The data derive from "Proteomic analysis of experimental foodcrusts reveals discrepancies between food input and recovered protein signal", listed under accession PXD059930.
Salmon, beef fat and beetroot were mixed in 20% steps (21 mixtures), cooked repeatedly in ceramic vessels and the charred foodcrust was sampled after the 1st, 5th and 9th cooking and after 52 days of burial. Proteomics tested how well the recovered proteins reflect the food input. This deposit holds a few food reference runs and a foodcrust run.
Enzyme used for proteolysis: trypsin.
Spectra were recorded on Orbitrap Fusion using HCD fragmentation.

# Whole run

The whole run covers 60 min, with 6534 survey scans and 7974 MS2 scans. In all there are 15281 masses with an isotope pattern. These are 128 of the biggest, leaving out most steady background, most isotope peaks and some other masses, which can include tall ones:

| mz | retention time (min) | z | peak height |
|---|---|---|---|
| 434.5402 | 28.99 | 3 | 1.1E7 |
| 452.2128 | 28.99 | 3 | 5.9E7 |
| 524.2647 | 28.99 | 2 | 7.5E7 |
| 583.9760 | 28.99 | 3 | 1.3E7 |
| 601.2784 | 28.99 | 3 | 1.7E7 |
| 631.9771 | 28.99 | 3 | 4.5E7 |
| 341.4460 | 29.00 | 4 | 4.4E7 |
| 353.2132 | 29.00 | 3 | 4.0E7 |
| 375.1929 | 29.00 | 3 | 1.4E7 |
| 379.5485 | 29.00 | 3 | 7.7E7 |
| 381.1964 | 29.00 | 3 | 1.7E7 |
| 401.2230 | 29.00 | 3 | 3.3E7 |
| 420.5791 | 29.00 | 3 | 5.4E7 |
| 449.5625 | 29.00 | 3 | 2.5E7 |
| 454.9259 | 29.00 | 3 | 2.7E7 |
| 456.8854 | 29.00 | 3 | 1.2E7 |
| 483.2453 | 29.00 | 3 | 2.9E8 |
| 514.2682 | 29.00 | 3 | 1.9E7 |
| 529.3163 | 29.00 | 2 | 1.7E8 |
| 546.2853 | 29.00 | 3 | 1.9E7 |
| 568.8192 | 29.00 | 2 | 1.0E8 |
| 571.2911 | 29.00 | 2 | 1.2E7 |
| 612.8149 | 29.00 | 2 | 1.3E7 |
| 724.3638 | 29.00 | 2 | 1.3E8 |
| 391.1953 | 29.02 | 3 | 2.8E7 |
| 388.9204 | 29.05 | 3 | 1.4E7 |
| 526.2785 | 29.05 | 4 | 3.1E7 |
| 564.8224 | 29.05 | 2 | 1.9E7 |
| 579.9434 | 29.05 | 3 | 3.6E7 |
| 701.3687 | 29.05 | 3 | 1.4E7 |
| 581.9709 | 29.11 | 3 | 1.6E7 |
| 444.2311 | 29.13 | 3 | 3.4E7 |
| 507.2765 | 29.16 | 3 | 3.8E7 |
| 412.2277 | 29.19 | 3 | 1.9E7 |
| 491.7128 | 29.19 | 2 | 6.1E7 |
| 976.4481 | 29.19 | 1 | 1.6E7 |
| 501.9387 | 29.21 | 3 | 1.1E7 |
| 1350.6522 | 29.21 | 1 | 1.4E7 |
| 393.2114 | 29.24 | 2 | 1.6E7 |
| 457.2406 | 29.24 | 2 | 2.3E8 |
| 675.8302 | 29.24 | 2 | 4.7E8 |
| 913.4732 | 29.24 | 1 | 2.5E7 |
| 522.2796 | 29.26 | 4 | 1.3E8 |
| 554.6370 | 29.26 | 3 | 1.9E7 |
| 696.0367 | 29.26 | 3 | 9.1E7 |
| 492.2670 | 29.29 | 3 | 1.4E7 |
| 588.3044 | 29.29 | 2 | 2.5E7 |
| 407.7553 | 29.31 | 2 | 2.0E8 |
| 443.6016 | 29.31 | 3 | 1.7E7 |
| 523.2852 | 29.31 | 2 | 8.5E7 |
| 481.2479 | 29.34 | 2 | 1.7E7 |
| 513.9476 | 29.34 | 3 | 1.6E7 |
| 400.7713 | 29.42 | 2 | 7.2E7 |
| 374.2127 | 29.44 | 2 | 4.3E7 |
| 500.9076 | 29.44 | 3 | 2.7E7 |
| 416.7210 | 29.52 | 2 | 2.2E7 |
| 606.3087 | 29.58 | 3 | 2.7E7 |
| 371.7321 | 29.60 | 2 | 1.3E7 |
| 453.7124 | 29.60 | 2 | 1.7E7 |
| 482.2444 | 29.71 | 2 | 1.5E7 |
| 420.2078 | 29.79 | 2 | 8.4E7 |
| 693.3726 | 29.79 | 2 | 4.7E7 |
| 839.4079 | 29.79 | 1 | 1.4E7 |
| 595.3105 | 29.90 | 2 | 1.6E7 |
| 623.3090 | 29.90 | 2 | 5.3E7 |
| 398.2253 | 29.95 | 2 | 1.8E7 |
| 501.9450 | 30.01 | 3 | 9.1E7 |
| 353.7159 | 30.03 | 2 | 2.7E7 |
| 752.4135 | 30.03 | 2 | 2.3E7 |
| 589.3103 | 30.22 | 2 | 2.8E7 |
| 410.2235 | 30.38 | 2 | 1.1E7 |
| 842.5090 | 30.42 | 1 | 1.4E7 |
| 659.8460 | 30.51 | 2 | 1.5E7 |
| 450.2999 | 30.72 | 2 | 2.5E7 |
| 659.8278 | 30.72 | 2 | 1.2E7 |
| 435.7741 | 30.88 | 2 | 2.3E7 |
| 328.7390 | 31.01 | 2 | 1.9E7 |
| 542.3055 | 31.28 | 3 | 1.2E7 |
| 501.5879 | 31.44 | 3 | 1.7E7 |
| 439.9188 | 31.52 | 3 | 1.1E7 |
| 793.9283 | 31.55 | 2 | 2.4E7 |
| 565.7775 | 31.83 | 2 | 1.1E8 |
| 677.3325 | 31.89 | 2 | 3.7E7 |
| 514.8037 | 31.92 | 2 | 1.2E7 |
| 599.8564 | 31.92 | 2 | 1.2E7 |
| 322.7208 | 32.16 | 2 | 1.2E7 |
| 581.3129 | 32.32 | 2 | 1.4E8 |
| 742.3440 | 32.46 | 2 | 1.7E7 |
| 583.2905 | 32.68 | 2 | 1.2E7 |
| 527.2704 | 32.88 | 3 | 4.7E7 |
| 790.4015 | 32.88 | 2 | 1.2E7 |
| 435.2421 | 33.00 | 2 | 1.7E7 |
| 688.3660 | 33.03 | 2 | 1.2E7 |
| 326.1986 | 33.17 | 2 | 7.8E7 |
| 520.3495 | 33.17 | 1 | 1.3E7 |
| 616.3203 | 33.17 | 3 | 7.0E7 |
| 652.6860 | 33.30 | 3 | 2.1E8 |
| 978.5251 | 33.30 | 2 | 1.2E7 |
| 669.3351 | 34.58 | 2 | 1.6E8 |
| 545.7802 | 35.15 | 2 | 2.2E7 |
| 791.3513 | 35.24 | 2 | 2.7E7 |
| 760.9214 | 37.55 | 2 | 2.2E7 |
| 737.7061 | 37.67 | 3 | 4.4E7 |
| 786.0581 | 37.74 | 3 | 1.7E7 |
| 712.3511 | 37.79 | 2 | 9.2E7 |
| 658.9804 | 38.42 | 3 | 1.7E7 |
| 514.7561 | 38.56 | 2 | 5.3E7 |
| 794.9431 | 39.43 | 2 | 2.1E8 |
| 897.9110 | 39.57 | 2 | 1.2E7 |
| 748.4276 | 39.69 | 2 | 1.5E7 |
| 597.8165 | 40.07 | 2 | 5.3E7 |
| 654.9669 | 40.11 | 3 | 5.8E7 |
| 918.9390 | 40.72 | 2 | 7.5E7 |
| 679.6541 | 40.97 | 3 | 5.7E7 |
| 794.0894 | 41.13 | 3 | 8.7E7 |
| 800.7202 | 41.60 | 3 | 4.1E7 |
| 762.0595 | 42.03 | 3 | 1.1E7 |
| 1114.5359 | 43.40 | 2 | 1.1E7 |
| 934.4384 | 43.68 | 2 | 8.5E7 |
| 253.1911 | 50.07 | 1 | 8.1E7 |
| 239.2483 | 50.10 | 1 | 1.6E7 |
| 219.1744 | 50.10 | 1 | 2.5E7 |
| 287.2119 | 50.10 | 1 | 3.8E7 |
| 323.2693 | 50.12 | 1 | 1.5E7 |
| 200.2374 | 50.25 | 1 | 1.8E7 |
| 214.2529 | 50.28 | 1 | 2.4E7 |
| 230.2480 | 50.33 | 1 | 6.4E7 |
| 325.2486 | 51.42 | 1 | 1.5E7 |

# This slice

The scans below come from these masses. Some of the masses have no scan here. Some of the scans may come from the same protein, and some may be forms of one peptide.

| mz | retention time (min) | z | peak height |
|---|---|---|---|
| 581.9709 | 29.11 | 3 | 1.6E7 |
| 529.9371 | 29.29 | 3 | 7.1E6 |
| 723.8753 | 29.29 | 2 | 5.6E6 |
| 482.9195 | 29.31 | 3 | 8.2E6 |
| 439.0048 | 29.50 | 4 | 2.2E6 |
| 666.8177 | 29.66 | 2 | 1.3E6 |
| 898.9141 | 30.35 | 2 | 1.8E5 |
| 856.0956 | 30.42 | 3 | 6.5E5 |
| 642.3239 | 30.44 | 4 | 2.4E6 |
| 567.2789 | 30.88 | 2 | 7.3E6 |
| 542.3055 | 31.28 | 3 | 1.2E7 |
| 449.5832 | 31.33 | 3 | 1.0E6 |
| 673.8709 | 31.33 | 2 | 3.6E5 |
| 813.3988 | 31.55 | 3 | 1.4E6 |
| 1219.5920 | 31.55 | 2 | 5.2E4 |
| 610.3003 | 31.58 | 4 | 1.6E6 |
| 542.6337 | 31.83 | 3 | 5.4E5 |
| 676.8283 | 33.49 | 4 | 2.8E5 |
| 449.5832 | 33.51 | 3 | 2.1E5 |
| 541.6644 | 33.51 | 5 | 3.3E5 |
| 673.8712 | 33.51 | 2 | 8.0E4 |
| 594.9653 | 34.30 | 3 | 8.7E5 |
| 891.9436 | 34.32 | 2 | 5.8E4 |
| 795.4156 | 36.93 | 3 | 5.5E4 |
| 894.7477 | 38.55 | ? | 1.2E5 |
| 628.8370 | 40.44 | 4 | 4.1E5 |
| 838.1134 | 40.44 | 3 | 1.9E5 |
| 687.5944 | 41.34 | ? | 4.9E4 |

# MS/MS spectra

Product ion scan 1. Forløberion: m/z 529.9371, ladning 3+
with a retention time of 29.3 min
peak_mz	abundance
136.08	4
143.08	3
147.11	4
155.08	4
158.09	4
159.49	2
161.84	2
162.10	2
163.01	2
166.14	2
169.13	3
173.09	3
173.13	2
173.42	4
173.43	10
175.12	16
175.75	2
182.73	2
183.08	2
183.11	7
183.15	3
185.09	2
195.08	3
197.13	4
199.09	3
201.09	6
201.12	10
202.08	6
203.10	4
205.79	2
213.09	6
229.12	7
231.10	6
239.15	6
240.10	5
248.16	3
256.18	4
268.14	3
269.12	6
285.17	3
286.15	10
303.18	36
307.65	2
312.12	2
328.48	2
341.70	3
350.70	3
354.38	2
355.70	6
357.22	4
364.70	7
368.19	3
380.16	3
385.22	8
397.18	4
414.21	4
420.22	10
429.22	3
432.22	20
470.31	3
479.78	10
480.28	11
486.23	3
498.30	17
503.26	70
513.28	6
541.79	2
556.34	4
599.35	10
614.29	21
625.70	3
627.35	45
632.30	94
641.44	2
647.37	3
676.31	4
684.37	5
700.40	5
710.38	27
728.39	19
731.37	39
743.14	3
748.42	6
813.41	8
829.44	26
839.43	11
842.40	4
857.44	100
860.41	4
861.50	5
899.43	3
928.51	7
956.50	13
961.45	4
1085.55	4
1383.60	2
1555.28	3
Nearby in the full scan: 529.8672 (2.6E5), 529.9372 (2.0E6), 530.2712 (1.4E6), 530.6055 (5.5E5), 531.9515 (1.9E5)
Fragment matches: 175.12 is y1, 303.18 is y2, 432.22 is y3, 503.26 is y4, 632.30 is y5, 731.37 is y6, 860.41 is y7, 961.45 is y8, 256.18 is b2, 385.22 is b3, 498.30 is b4, 627.35 is b5, 728.39 is b6, 364.70 is b6^2, 857.44 is b7, 429.22 is b7^2, 956.50 is b8, 1085.55 is b9, 158.09 is y1-NH3, 285.17 is y2-H2O, 286.15 is y2-NH3, 414.21 is y3-H2O, 486.23 is y4-NH3, 614.29 is y5-H2O, 307.65 is y5-H2O^2, 842.40 is y7-H2O, 239.15 is b2-NH3, 368.19 is b3-NH3, 710.38 is b6-H2O, 355.70 is b6-H2O^2, 839.43 is b7-H2O, 420.22 is b7-H2O^2, 357.22 is a3, 470.31 is a4, 599.35 is a5, 700.40 is a6, 829.44 is a7, 928.51 is a8, 173.09 is int(EA-CO), 183.08 is int(EA-H2O), 201.09 is int(EA), 201.12 is int(EV-CO), 203.10 is int(ET-CO), 213.09 is int(ET-H2O), 229.12 is int(EV), 231.10 is int(ET)
Match: VRELETEVEAEQR (99%)

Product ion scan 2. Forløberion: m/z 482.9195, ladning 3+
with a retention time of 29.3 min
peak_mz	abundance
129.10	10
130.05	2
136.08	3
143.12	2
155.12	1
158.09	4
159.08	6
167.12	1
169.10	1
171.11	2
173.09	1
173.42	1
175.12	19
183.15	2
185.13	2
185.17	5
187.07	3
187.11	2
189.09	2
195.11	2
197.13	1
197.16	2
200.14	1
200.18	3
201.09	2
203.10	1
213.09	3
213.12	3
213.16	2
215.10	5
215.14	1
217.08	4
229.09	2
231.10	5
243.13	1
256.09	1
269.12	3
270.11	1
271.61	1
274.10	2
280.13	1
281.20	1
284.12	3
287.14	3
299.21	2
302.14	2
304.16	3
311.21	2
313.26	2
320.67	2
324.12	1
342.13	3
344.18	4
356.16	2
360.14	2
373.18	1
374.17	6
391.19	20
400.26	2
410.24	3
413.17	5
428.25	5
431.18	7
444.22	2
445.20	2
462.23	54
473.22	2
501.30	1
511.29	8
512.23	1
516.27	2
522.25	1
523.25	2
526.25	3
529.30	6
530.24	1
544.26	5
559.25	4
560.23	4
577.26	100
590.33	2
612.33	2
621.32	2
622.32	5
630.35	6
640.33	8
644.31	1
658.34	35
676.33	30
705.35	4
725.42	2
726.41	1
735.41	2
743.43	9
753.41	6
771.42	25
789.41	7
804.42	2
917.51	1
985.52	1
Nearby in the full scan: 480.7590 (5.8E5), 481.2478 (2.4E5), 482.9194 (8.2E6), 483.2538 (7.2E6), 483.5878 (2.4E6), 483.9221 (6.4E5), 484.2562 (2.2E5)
Fragment matches: 175.12 is y1, 304.16 is y2, 391.19 is y3, 462.23 is y4, 577.26 is y5, 676.33 is y6, 789.41 is y7, 299.21 is b3, 428.25 is b4, 529.30 is b5, 658.34 is b6, 771.42 is b7, 985.52 is b9, 158.09 is y1-NH3, 287.14 is y2-NH3, 373.18 is y3-H2O, 374.17 is y3-NH3, 444.22 is y4-H2O, 445.20 is y4-NH3, 559.25 is y5-H2O, 560.23 is y5-NH3, 280.13 is y5-H2O^2, 281.20 is b3-H2O, 410.24 is b4-H2O, 511.29 is b5-H2O, 640.33 is b6-H2O, 320.67 is b6-H2O^2, 753.41 is b7-H2O, 200.18 is a2, 400.26 is a4, 501.30 is a5, 630.35 is a6, 743.43 is a7, 143.12 is int(VA-CO), 159.08 is int(AS), 171.11 is int(VA), 173.09 is int(AE-CO), 185.17 is int(LV-CO), 187.07 is int(DA), 187.11 is int(VD-CO), 189.09 is int(SE-CO), 201.09 is int(AE), 203.10 is int(ET-CO), 213.09 is int(ET-H2O), 213.16 is int(LV), 215.10 is int(VD), 215.14 is int(EL-CO), 217.08 is int(SE), 231.10 is int(ET), 243.13 is int(EL), 256.09 is int(DAS-H2O), 274.10 is int(DAS), 284.12 is int(AET-H2O), 302.14 is int(AET), 342.13 is int(ETE-H2O), 344.18 is int(TEL), 360.14 is int(ETE), 431.18 is int(AETE), 473.22 is int(ETEL)
Match: KVAETELVDASER (99%)

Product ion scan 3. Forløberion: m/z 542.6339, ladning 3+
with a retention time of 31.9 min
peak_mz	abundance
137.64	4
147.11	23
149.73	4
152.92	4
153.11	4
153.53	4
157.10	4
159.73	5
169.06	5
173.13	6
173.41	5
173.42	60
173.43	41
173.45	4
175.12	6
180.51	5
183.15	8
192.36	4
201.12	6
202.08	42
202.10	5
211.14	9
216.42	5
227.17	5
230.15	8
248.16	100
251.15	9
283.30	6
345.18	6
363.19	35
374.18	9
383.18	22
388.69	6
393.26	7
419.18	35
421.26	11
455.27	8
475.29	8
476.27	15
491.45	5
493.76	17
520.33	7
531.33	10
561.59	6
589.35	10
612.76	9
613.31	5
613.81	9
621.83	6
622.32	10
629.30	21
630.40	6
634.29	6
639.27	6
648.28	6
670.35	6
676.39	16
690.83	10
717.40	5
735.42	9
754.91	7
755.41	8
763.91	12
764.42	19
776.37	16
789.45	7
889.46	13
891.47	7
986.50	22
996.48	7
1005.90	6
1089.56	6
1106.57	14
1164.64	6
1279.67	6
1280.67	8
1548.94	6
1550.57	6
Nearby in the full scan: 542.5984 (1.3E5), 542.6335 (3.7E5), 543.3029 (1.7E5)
Fragment matches: 147.11 is y1, 248.16 is y2, 363.19 is y3, 476.27 is y4, 589.35 is y5, 676.39 is y6, 891.47 is y8, 1106.57 is y10, 622.32 is y11^2, 763.91 is y14^2, 157.10 is b2, 520.33 is b5, 735.42 is b7, 230.15 is y2-H2O, 345.18 is y3-H2O, 613.31 is y11-H2O^2, 613.81 is y11-NH3^2, 670.35 is y12-NH3^2, 754.91 is y14-H2O^2, 755.41 is y14-NH3^2, 717.40 is b7-H2O, 421.26 is int(GLLH), 764.42 is y14^2 M+1
Match: VGLLHSQNTSLLN[Deamidated]TK (55%); else VGLLHSQNTSLIN[Deamidated]TK (40%)
The I/L forms fit the peaks equally well.

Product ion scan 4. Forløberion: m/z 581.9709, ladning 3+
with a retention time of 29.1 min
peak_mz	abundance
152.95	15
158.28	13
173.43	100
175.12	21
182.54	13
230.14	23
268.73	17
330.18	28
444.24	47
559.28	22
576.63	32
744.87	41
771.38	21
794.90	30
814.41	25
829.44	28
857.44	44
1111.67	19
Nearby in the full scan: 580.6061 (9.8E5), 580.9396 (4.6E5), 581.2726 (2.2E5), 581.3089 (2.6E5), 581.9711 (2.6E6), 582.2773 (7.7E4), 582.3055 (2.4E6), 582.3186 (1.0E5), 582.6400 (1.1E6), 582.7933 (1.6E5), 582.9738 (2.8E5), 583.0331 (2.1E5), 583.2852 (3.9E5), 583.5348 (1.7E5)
Fragment matches: 175.12 is y1, 230.14 is y3^2, 330.18 is y5^2, 444.24 is y7^2, 559.28 is y9^2, 744.87 is y12^2, 857.44 is b7, 771.38 is y6-NH3, 814.41 is y13-NH3^2, 829.44 is a7
Match: VRELETEVEAEQRR (90%)

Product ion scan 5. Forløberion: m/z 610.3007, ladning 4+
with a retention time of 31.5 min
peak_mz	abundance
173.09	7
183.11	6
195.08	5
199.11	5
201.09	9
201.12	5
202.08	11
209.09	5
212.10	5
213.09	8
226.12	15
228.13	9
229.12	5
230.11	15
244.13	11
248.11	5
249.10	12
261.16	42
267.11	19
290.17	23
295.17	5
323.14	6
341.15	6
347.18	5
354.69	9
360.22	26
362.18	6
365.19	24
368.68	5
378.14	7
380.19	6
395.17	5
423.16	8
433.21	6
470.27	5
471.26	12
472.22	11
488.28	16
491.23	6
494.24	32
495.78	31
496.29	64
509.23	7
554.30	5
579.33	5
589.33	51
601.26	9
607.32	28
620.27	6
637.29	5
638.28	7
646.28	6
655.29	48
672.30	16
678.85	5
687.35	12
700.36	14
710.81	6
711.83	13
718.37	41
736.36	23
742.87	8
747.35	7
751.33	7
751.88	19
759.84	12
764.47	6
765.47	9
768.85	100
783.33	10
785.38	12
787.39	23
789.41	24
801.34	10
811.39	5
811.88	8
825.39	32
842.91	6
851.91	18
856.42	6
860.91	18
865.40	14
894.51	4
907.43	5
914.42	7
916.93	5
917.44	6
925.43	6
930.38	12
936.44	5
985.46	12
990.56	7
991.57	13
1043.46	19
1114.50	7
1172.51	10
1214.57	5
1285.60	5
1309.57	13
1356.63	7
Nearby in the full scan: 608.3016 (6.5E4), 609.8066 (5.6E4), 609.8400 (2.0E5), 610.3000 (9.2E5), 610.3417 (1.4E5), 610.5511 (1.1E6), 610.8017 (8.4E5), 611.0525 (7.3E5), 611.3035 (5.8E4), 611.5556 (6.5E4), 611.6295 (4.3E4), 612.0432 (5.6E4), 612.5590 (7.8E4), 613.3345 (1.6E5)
Fragment matches: 261.16 is y2, 360.22 is y3, 488.28 is y4, 589.33 is y5, 295.17 is y5^2, 718.37 is y6, 789.41 is y7, 687.35 is y12^2, 751.88 is y13^2, 787.39 is y14^2, 851.91 is y15^2, 228.13 is b2, 365.19 is b3, 494.24 is b4, 607.32 is b5, 736.36 is b6, 368.68 is b6^2, 865.40 is b7, 433.21 is b7^2, 936.44 is b8, 768.85 is b13^2, 825.39 is b14^2, 860.91 is b15^2, 925.43 is b16^2, 244.13 is y2-NH3, 470.27 is y4-H2O, 471.26 is y4-NH3, 700.36 is y6-H2O, 742.87 is y13-H2O^2, 842.91 is y15-H2O^2, 907.43 is y16-H2O^2, 347.18 is b3-H2O, 759.84 is b13-H2O^2, 579.33 is a5, 173.09 is int(EA-CO), 201.09 is int(EA), 201.12 is int(DI-CO), 212.10 is int(TQ-H2O), 229.12 is int(DI), 230.11 is int(TQ), 249.10 is int(HE-H2O), 267.11 is int(HE), 362.18 is int(HEL-H2O), 380.19 is int(HEL), 395.17 is int(QHE), 472.22 is int(ERAD), 509.23 is int(HELE)
Match: VQHELEEAEERADIAETQVNK (99%)

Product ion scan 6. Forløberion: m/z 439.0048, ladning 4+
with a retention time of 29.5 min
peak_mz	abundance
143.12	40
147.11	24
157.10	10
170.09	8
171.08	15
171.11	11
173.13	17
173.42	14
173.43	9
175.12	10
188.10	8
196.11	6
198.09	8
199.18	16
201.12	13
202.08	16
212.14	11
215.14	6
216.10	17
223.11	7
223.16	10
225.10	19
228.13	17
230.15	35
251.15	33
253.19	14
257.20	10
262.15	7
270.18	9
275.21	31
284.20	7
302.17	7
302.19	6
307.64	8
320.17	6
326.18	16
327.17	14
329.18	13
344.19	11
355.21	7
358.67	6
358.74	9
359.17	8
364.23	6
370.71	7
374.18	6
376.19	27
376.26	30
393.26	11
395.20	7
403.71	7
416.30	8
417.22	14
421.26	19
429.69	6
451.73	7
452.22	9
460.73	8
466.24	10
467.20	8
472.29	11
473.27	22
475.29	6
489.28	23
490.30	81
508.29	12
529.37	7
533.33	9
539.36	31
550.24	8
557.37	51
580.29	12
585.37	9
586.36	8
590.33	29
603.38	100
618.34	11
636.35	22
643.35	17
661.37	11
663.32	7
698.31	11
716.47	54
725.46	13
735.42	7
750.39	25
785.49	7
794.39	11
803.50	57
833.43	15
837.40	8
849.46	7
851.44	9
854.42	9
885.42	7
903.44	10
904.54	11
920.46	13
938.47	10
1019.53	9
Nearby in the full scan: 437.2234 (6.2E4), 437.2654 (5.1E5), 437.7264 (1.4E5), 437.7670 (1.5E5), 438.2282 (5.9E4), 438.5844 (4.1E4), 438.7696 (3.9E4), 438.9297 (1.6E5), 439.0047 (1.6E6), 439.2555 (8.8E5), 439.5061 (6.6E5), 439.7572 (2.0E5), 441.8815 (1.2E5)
Fragment matches: 147.11 is y1, 275.21 is y2, 376.26 is y3, 490.30 is y4, 603.38 is y5, 302.19 is y5^2, 716.47 is y6, 358.74 is y6^2, 803.50 is y7, 904.54 is y8, 157.10 is b2, 270.18 is b3, 735.42 is b7, 849.46 is b8, 257.20 is y2-H2O, 472.29 is y4-H2O, 473.27 is y4-NH3, 585.37 is y5-H2O, 586.36 is y5-NH3, 785.49 is y7-H2O, 1019.53 is b10-H2O, 284.20 is int(GLL), 302.17 is int(TSL), 326.18 is int(NTK-H2O), 329.18 is int(LNT), 344.19 is int(NTK), 364.23 is int(LLH), 421.26 is int(GLLH), 466.24 is int(LHSQ), 467.20 is int(HSQN)
Match: VGLLHSQNTSLLNTKK (50%); else VGLLHSQNTSLINTKK (50%)
The I/L forms fit the peaks equally well.

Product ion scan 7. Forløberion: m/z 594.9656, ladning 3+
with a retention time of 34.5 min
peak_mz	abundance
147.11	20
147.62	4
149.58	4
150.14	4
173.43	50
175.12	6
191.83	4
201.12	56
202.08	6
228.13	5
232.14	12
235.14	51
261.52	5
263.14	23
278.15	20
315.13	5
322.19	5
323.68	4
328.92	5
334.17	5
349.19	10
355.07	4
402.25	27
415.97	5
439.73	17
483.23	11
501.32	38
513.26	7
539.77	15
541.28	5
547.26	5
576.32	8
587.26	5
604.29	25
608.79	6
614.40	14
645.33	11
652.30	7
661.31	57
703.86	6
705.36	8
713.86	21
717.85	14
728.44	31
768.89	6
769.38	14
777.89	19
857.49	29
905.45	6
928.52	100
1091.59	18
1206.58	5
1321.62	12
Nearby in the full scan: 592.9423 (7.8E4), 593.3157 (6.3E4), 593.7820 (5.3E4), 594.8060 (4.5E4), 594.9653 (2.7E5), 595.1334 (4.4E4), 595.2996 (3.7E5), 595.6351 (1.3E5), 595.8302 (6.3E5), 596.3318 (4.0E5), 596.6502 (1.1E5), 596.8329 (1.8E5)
Fragment matches: 147.11 is y1, 278.15 is y2, 349.19 is y3, 576.32 is y5, 705.36 is y6, 905.45 is y8, 645.33 is y11^2, 713.86 is y12^2, 777.89 is y13^2, 439.73 is b7^2, 539.77 is b9^2, 604.29 is b10^2, 1321.62 is b11, 661.31 is b11^2, 717.85 is b12^2, 768.89 is y13-H2O^2, 769.38 is y13-NH3^2, 652.30 is b11-H2O^2, 201.12 is a2, 228.13 is int(NL), 315.13 is int(AEN)
Match: DLQHRLDEAENLAMK (99%)

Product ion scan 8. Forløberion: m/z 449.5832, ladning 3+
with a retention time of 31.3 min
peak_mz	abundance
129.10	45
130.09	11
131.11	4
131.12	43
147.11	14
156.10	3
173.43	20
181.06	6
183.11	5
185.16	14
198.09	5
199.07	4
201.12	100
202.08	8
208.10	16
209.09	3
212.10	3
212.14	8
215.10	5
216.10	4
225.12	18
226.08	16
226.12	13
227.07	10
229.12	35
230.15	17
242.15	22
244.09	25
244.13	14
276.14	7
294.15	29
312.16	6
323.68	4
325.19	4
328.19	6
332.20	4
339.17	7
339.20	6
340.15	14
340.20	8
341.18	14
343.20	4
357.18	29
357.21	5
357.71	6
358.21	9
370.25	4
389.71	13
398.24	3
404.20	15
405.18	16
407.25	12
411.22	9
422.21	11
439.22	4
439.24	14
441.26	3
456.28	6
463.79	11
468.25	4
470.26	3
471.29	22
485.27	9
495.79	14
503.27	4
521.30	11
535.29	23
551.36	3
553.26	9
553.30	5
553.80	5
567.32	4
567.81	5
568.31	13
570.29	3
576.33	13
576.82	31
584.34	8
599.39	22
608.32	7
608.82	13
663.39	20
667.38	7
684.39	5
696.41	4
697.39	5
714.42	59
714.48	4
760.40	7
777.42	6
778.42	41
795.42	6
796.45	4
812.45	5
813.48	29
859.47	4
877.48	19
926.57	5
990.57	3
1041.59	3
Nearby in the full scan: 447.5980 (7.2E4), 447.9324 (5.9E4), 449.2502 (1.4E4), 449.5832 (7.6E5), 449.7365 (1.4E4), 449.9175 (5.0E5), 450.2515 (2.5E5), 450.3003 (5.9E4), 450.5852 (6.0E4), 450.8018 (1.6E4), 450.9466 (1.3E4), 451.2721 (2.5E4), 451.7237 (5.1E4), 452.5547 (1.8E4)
Fragment matches: 147.11 is y1, 294.15 is y2, 422.21 is y3, 535.29 is y4, 663.39 is y5, 332.20 is y5^2, 778.42 is y6, 389.71 is y6^2, 877.48 is y7, 439.24 is y7^2, 990.57 is y8, 495.79 is y8^2, 553.30 is y9^2, 242.15 is b2, 357.18 is b3, 470.26 is b4, 812.45 is b7, 129.10 is y1-H2O, 130.09 is y1-NH3, 230.15 is y2-CH4SO, 276.14 is y2-H2O, 358.21 is y3-CH4SO, 404.20 is y3-H2O, 405.18 is y3-NH3, 471.29 is y4-CH4SO, 599.39 is y5-CH4SO, 323.68 is y5-NH3^2, 714.42 is y6-CH4SO, 760.40 is y6-H2O, 357.71 is y6-CH4SO^2, 813.48 is y7-CH4SO, 859.47 is y7-H2O, 407.25 is y7-CH4SO^2, 926.57 is y8-CH4SO, 463.79 is y8-CH4SO^2, 1041.59 is y9-CH4SO, 521.30 is y9-CH4SO^2, 608.32 is y10-H2O^2, 608.82 is y10-NH3^2, 225.12 is b2-NH3, 339.17 is b3-H2O, 340.15 is b3-NH3, 795.42 is b7-NH3, 328.19 is int(DLV), 343.20 is int(VDK), 357.21 is int(DKL), 370.25 is int(KLQ), 456.28 is int(LVDK), 485.27 is int(DKLQ), 553.80 is y9^2 M+1
Match: LQDLVDKLQM[Oxidation]K (99%)

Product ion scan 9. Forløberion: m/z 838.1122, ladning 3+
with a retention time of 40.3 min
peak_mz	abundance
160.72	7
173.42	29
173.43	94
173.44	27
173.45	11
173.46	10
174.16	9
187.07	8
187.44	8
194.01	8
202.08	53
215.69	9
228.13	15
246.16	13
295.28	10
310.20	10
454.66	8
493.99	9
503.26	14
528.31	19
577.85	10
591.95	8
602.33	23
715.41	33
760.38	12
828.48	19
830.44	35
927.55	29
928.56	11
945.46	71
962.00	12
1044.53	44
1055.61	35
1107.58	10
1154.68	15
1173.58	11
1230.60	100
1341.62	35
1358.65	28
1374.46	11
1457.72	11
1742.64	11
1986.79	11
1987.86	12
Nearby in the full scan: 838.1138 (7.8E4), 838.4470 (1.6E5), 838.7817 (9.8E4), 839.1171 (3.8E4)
Fragment matches: 246.16 is y2, 503.26 is y4, 602.33 is y5, 830.44 is y7, 945.46 is y8, 1044.53 is y9, 1173.58 is y10, 1230.60 is y11, 1358.65 is y12, 1457.72 is y13, 715.41 is b6, 828.48 is b7, 927.55 is b8, 1055.61 is b9, 528.31 is b9^2, 1154.68 is b10, 577.85 is b10^2, 1341.62 is y12-NH3, 187.07 is int(GE), 228.13 is int(VQ)
Match: KKLETDLVQVQGEVDDIVQEAR (99%)

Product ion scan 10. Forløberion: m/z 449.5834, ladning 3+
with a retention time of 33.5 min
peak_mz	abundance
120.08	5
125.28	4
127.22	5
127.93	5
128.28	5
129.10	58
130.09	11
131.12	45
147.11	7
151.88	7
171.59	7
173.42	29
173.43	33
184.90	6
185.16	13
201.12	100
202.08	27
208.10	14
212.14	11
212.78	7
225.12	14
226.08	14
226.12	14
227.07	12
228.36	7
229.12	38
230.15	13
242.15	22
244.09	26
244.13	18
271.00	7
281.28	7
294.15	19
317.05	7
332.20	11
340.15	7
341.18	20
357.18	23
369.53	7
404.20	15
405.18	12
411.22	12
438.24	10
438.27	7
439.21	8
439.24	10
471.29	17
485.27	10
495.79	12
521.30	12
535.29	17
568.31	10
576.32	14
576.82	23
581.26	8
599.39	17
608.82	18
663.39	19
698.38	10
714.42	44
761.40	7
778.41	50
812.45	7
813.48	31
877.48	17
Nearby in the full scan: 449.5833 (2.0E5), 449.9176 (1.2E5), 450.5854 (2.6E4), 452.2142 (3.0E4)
The same precursor as scan 8, but 2 min later. Recurring here: scan 8's y2, y4, y5, y5^2, y6, y7, y7^2 and y8^2.
Fragment matches: 147.11 is y1, 294.15 is y2, 535.29 is y4, 663.39 is y5, 332.20 is y5^2, 778.41 is y6, 877.48 is y7, 439.24 is y7^2, 495.79 is y8^2, 242.15 is b2, 357.18 is b3, 812.45 is b7, 129.10 is y1-H2O, 130.09 is y1-NH3, 230.15 is y2-CH4SO, 404.20 is y3-H2O, 405.18 is y3-NH3, 471.29 is y4-CH4SO, 599.39 is y5-CH4SO, 714.42 is y6-CH4SO, 813.48 is y7-CH4SO, 608.82 is y10-NH3^2, 225.12 is b2-NH3, 340.15 is b3-NH3, 485.27 is int(DKLQ)
Match: LQDLVDKLQM[Oxidation]K (99%)

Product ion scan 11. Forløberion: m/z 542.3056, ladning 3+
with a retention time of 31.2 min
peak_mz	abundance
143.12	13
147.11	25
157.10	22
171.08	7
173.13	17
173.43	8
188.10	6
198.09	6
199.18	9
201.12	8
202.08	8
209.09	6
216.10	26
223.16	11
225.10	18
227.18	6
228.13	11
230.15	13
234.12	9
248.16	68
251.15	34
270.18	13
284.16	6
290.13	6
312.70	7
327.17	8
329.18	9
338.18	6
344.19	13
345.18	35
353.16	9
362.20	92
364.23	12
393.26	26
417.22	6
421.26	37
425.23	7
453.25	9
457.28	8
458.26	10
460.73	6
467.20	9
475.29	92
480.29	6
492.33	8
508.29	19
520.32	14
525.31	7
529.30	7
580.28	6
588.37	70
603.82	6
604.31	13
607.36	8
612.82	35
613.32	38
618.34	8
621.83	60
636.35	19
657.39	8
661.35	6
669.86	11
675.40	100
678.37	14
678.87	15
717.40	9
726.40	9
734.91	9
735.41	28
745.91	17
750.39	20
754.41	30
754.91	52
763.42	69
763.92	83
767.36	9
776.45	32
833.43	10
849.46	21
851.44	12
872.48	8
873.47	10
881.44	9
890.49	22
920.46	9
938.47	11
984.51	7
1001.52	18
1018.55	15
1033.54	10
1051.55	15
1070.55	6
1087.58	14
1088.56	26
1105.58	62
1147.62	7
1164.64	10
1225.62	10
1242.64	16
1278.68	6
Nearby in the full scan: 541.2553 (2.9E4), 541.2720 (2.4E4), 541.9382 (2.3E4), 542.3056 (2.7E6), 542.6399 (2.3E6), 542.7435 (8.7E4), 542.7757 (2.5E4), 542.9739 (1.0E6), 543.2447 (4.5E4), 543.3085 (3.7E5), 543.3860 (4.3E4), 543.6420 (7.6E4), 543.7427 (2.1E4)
Fragment matches: 147.11 is y1, 248.16 is y2, 362.20 is y3, 475.29 is y4, 588.37 is y5, 675.40 is y6, 776.45 is y7, 890.49 is y8, 1018.55 is y9, 1105.58 is y10, 1242.64 is y11, 621.83 is y11^2, 678.37 is y12^2, 734.91 is y13^2, 763.42 is y14^2, 157.10 is b2, 270.18 is b3, 520.32 is b5, 607.36 is b6, 735.41 is b7, 849.46 is b8, 425.23 is b8^2, 230.15 is y2-H2O, 344.19 is y3-H2O, 345.18 is y3-NH3, 457.28 is y4-H2O, 458.26 is y4-NH3, 657.39 is y6-H2O, 872.48 is y8-H2O, 873.47 is y8-NH3, 1001.52 is y9-NH3, 1087.58 is y10-H2O, 1088.56 is y10-NH3, 1225.62 is y11-NH3, 612.82 is y11-H2O^2, 613.32 is y11-NH3^2, 669.86 is y12-NH3^2, 726.40 is y13-NH3^2, 754.41 is y14-H2O^2, 754.91 is y14-NH3^2, 717.40 is b7-H2O, 492.33 is a5, 173.13 is int(SL-CO), 188.10 is int(SQ-CO), 198.09 is int(SQ-H2O), 199.18 is int(LL-CO), 201.12 is int(SL), 216.10 is int(SQ), 223.16 is int(LH-CO), 225.10 is int(HS), 227.18 is int(LL), 228.13 is int(LN), 251.15 is int(LH), 329.18 is int(LNT), 338.18 is int(LHS), 353.16 is int(HSQ), 364.23 is int(LLH), 421.26 is int(GLLH), 467.20 is int(HSQN), 678.87 is y12^2 M+1, 763.92 is y14^2 M+1
Match: VGLLHSQNTSLLNTK (50%); else VGLLHSQNTSLINTK (50%)
The I/L forms fit the peaks equally well.

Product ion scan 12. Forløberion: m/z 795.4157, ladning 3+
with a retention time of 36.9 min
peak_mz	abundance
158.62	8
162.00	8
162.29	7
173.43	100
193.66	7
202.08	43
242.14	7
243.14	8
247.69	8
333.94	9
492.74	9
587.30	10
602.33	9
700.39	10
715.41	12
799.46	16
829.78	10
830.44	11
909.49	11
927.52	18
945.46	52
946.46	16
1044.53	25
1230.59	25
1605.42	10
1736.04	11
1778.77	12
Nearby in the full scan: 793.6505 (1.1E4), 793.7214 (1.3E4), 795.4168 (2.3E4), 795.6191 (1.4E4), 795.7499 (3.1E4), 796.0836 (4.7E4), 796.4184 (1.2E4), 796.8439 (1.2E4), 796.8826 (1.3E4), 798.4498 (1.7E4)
Compared with scan 9, this peptide measures about 128.09 Da lighter. The peaks in common include scan 9's y5, y7, y8, y9 and y11. Moved by the same mass: that scan's b7 to 700.39 (b6 here), b8 to 799.46 (b7 here), b9 to 927.52 (b8 here).
Fragment matches: 602.33 is y5, 715.41 is y6, 830.44 is y7, 945.46 is y8, 1044.53 is y9, 1230.59 is y11, 587.30 is b5, 700.39 is b6, 799.46 is b7, 927.52 is b8, 243.14 is int(LE)
Match: KLETDLVQVQGEVDDIVQEAR (99%)

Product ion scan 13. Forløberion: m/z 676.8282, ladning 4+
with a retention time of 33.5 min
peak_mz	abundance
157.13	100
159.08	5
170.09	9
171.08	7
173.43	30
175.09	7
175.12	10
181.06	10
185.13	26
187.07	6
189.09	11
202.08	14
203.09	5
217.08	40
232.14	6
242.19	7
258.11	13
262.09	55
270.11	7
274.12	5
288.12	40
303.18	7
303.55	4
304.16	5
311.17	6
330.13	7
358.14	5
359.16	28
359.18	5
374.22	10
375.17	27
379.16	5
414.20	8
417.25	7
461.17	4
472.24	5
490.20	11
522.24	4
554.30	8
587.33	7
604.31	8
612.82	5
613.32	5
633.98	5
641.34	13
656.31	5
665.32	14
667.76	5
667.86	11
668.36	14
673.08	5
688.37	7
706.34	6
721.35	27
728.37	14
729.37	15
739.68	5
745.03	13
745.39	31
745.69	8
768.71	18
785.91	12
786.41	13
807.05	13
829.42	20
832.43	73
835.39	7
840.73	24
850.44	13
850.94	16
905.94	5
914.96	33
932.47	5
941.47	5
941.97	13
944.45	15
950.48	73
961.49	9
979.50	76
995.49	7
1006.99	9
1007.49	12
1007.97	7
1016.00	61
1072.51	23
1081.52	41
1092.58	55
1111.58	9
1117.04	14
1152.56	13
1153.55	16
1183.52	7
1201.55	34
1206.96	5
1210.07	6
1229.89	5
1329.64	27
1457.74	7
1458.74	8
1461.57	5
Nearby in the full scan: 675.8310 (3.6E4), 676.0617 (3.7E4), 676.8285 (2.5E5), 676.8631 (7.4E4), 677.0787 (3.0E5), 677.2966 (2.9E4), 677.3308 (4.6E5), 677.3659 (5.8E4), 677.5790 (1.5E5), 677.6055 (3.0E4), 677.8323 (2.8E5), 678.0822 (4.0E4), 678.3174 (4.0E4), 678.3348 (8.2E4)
Fragment matches: 175.12 is y1, 304.16 is y2, 417.25 is y3, 554.30 is y4, 641.34 is y5, 728.37 is y6, 829.42 is y7, 944.45 is y8, 1072.51 is y9, 1201.55 is y10, 1329.64 is y11, 665.32 is y11^2, 1457.74 is y12, 729.37 is y12^2, 785.91 is y13^2, 850.44 is y14^2, 914.96 is y15^2, 950.48 is y16^2, 633.98 is y16^3, 1016.00 is y17^2, 1081.52 is y18^2, 721.35 is y18^3, 1117.04 is y19^2, 745.03 is y19^3, 1152.56 is y20^2, 768.71 is y20^3, 1210.07 is y21^2, 807.05 is y21^3, 840.73 is y22^3, 185.13 is b2, 472.24 is b5, 905.94 is y15-H2O^2, 941.47 is y16-H2O^2, 941.97 is y16-NH3^2, 1006.99 is y17-H2O^2, 1007.49 is y17-NH3^2, 656.31 is b7-H2O, 157.13 is a2, 159.08 is int(DA-CO), 171.08 is int(TS-H2O), 175.09 is int(AM-CO), 187.07 is int(DA), 189.09 is int(TS), 203.09 is int(AM), 217.08 is int(TD), 242.19 is int(LK), 258.11 is int(EQ), 270.11 is int(TDA-H2O), 274.12 is int(AAM), 288.12 is int(TDA), 330.13 is int(AEE), 359.16 is int(TDAA), 461.17 is int(MAEE), 786.41 is y13^2 M+1, 850.94 is y14^2 M+1, 1458.74 is y12 M+1
Match: AITDAAMMAEELKKEQDTSSHLER (99%)
Another precursor seems to contribute: NM[Oxidation]LFSGTNVAAGR [z=2] - 232.14 is y2, 262.09 is b2, 303.18 is y3, 374.22 is y4, 375.17 is b3, 522.24 is b4, 587.33 is y6, 688.37 is y7, 745.39 is y8, 832.43 is y9, 979.50 is y10, 1092.58 is y11

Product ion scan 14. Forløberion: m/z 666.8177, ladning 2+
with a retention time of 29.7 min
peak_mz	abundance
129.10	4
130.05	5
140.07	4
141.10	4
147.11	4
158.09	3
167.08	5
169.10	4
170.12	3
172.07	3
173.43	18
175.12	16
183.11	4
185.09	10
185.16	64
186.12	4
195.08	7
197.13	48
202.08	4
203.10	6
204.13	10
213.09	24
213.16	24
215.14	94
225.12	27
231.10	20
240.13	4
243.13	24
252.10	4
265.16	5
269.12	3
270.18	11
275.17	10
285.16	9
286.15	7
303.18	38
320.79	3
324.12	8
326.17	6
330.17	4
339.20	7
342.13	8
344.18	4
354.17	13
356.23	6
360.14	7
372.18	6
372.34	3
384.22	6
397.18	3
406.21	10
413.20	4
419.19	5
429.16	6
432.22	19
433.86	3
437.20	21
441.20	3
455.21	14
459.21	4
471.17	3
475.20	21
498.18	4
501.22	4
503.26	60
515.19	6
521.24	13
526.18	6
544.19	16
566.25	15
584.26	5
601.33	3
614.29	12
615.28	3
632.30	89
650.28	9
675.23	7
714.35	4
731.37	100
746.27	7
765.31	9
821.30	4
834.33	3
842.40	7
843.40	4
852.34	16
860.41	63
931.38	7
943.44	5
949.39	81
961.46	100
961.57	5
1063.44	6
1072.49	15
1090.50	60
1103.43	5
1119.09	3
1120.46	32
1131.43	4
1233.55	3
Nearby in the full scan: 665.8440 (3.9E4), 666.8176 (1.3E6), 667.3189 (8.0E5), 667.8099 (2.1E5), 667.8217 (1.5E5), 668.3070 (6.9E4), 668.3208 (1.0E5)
Relative to scan 1, this peptide measures about 255.17 Da lighter. Recurring here: that scan's y1, y2, y3, y4, y5, y6, y7 and y8. Moved by the same mass: scan 1's b4 to 243.13 (b2 here), b5 to 372.18 (b3 here).
Fragment matches: 175.12 is y1, 303.18 is y2, 432.22 is y3, 503.26 is y4, 632.30 is y5, 731.37 is y6, 860.41 is y7, 961.46 is y8, 1090.50 is y9, 243.13 is b2, 372.18 is b3, 158.09 is y1-NH3, 286.15 is y2-NH3, 614.29 is y5-H2O, 714.35 is y6-NH3, 842.40 is y7-H2O, 943.44 is y8-H2O, 1072.49 is y9-H2O, 225.12 is b2-H2O, 354.17 is b3-H2O, 455.21 is b4-H2O, 584.26 is b5-H2O, 215.14 is a2, 344.18 is a3, 203.10 is int(ET-CO), 213.09 is int(ET-H2O), 231.10 is int(ET), 330.17 is int(TEV), 342.13 is int(ETE-H2O), 360.14 is int(ETE), 459.21 is int(ETEV)
Match: ELETEVEAEQR (99%)

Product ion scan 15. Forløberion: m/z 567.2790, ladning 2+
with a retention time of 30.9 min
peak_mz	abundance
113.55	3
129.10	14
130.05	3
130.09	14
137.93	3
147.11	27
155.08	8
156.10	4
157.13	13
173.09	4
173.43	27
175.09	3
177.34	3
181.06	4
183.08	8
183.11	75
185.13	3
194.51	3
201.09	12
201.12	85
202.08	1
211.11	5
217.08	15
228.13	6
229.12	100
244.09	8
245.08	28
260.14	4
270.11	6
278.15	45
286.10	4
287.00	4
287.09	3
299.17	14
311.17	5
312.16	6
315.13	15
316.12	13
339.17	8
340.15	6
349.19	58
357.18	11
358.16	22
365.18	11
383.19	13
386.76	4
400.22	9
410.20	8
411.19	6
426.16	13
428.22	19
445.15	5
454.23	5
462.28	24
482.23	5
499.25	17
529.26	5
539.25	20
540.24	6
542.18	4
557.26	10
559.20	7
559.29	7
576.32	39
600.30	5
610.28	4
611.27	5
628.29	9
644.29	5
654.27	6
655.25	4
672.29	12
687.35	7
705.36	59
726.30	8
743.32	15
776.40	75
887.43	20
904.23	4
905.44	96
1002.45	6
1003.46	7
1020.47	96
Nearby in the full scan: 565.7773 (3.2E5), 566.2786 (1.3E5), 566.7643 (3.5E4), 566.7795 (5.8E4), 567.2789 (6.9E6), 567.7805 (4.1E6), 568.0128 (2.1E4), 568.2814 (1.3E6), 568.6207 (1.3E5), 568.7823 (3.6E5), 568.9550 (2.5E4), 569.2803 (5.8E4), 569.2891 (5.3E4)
Compared with scan 7, the neutral mass is about 649.33 Da lighter. Recurring here: that scan's y1, y2, y3, y5, y6 and y8. Moved by the same mass: that scan's b11 to 672.29 (b6 here).
Fragment matches: 147.11 is y1, 278.15 is y2, 349.19 is y3, 462.28 is y4, 576.32 is y5, 705.36 is y6, 776.40 is y7, 905.44 is y8, 1020.47 is y9, 229.12 is b2, 358.16 is b3, 672.29 is b6, 129.10 is y1-H2O, 130.09 is y1-NH3, 260.14 is y2-H2O, 559.29 is y5-NH3, 687.35 is y6-H2O, 887.43 is y8-H2O, 1002.45 is y9-H2O, 211.11 is b2-H2O, 340.15 is b3-H2O, 411.19 is b4-H2O, 540.24 is b5-H2O, 654.27 is b6-H2O, 655.25 is b6-NH3, 201.12 is a2, 644.29 is a6, 157.13 is int(LA-CO), 173.09 is int(EA-CO), 183.08 is int(EA-H2O), 185.13 is int(LA), 201.09 is int(EA), 217.08 is int(DE-CO), 228.13 is int(NL), 244.09 is int(EN), 245.08 is int(DE), 299.17 is int(NLA), 315.13 is int(AEN), 316.12 is int(DEA), 339.17 is int(ENL-H2O), 357.18 is int(ENL), 428.22 is int(AENL), 1003.46 is y9-H2O M+1
Match: LDEAENLAMK (99%)

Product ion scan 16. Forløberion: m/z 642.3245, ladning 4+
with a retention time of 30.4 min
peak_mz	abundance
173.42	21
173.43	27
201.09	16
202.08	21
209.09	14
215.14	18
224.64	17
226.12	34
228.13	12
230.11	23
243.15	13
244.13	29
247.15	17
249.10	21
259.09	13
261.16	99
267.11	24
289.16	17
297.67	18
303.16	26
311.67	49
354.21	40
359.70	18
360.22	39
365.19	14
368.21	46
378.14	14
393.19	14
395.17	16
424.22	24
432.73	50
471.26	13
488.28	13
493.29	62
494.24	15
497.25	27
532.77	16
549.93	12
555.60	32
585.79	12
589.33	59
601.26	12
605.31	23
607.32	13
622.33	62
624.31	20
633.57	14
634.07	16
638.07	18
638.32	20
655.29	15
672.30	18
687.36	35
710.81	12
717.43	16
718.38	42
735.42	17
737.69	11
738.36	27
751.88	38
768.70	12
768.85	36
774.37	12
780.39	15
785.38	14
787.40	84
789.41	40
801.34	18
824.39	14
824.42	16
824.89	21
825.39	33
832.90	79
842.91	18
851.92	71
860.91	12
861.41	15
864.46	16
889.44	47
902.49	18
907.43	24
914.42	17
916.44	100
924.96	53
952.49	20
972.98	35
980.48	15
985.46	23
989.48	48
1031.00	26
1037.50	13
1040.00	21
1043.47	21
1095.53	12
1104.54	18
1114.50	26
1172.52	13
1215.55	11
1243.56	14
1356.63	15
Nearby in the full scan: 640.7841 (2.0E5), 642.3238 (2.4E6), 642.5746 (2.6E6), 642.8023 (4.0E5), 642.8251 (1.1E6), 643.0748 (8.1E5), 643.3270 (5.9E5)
Against scan 5, the neutral mass is about 128.10 Da heavier. Recurring here: that scan's y4, y5, y6, y7, y12^2, y13^2, y14^2 and y15^2. Moved by the same mass, divided by the ion's charge: scan 5's b3 to 493.29 (b4 here), b4 to 622.33 (b5 here), b5 to 735.42 (b6 here), b6 to 864.46 (b7 here), b6^2 to 432.73 (b7^2 here).
Fragment matches: 261.16 is y2, 360.22 is y3, 488.28 is y4, 589.33 is y5, 718.38 is y6, 789.41 is y7, 902.49 is y8, 687.36 is y12^2, 751.88 is y13^2, 787.40 is y14^2, 851.92 is y15^2, 916.44 is y16^2, 972.98 is y17^2, 1037.50 is y18^2, 737.69 is y19^3, 493.29 is b4, 247.15 is b4^2, 622.33 is b5, 311.67 is b5^2, 735.42 is b6, 368.21 is b6^2, 864.46 is b7, 432.73 is b7^2, 497.25 is b8^2, 532.77 is b9^2, 832.90 is b14^2, 555.60 is b14^3, 889.44 is b15^2, 924.96 is b16^2, 989.48 is b17^2, 1040.00 is b18^2, 243.15 is y2-H2O, 244.13 is y2-NH3, 471.26 is y4-NH3, 842.91 is y15-H2O^2, 907.43 is y16-H2O^2, 605.31 is b5-NH3, 303.16 is b5-NH3^2, 359.70 is b6-NH3^2, 424.22 is b7-NH3^2, 824.39 is b14-NH3^2, 980.48 is b17-H2O^2, 1031.00 is b18-H2O^2, 1095.53 is b19-NH3^2, 638.07 is prec-NH3^4, 201.09 is int(EA), 228.13 is int(VQ), 230.11 is int(TQ), 249.10 is int(HE-H2O), 259.09 is int(EE), 267.11 is int(HE), 365.19 is int(VQH), 395.17 is int(QHE), 494.24 is int(VQHE), 638.32 is prec-NH3^4 M+1, 824.89 is b14-NH3^2 M+1, 825.39 is b14-NH3^2 M+2
Match: KVQHELEEAEERADIAETQVNK (99%)

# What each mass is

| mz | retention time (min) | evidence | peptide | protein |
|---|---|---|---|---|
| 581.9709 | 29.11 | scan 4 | VRELETEVEAEQRR | Myosin heavy chain, fast skeletal muscle (A0ABM3CJA1) |
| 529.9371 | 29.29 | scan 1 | VRELETEVEAEQR | Myosin heavy chain, fast skeletal muscle (A0ABM3CJA1) |
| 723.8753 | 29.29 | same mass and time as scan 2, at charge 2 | KVAETELVDASER | Myosin heavy chain, fast skeletal muscle (A0ABM3CJA1) |
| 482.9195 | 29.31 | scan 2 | KVAETELVDASER | Myosin heavy chain, fast skeletal muscle (A0ABM3CJA1) |
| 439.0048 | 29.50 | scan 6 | VGLLHSQNTSLLNTKK (I or L uncertain) | Myosin heavy chain, fast skeletal muscle (A0ABM3CJA1) |
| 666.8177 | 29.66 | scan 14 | ELETEVEAEQR | Myosin heavy chain, fast skeletal muscle (A0ABM3CJA1) |
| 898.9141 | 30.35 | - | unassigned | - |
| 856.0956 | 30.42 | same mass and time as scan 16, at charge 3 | KVQHELEEAEERADIAETQVNK | Myosin heavy chain, fast skeletal muscle (A0ABM3CJA1) |
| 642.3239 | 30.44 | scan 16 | KVQHELEEAEERADIAETQVNK | Myosin heavy chain, fast skeletal muscle (A0ABM3CJA1) |
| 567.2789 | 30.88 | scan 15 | LDEAENLAMK | Myosin heavy chain, fast skeletal muscle (A0ABM3CJA1) |
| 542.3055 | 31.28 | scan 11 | VGLLHSQNTSLLNTK (I or L uncertain) | Myosin heavy chain, fast skeletal muscle (A0ABM3CJA1) |
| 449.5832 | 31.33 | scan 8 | LQDLVDKLQM[Oxidation]K | Myosin heavy chain, fast skeletal muscle (A0ABM3CJA1) |
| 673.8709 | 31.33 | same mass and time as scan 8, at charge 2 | LQDLVDKLQM[Oxidation]K | Myosin heavy chain, fast skeletal muscle (A0ABM3CJA1) |
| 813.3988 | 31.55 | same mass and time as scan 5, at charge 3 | VQHELEEAEERADIAETQVNK | Myosin heavy chain, fast skeletal muscle (A0ABM3CJA1) |
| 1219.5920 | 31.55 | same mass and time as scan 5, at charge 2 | VQHELEEAEERADIAETQVNK | Myosin heavy chain, fast skeletal muscle (A0ABM3CJA1) |
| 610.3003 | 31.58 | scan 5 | VQHELEEAEERADIAETQVNK | Myosin heavy chain, fast skeletal muscle (A0ABM3CJA1) |
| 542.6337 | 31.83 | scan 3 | VGLLHSQNTSLLN[Deamidated]TK (I or L uncertain) | Myosin heavy chain, fast skeletal muscle (A0ABM3CJA1) |
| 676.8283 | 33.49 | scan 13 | AITDAAMMAEELKKEQDTSSHLER | Myosin heavy chain, fast skeletal muscle (A0ABM3CJA1) |
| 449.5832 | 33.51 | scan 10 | LQDLVDKLQM[Oxidation]K | Myosin heavy chain, fast skeletal muscle (A0ABM3CJA1) |
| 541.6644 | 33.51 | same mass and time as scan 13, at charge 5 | AITDAAMMAEELKKEQDTSSHLER | Myosin heavy chain, fast skeletal muscle (A0ABM3CJA1) |
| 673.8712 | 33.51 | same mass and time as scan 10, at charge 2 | LQDLVDKLQM[Oxidation]K | Myosin heavy chain, fast skeletal muscle (A0ABM3CJA1) |
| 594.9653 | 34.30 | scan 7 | DLQHRLDEAENLAMK | Myosin heavy chain, fast skeletal muscle (A0ABM3CJA1) |
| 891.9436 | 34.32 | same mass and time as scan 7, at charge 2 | DLQHRLDEAENLAMK | Myosin heavy chain, fast skeletal muscle (A0ABM3CJA1) |
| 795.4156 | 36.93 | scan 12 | KLETDLVQVQGEVDDIVQEAR | Myosin heavy chain, fast skeletal muscle (A0ABM3CJA1) |
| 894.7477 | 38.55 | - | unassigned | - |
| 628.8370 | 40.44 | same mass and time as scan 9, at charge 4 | KKLETDLVQVQGEVDDIVQEAR | Myosin heavy chain, fast skeletal muscle (A0ABM3CJA1) |
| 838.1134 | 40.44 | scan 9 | KKLETDLVQVQGEVDDIVQEAR | Myosin heavy chain, fast skeletal muscle (A0ABM3CJA1) |
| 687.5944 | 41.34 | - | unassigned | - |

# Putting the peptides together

- Scans 1, 2, 3, 4, 5, 6, 7, 8, 9, 10, 11, 12, 13, 14, 15 and 16: 14 peptides of Myosin heavy chain, fast skeletal muscle (LOC106591213, A0ABM3CJA1, Salmo salar). These scans cover residues 1702-1751, 1760-1783, 1794-1808, 1821-1834, 1866-1876 and 1900-1921 of its 1937 residues.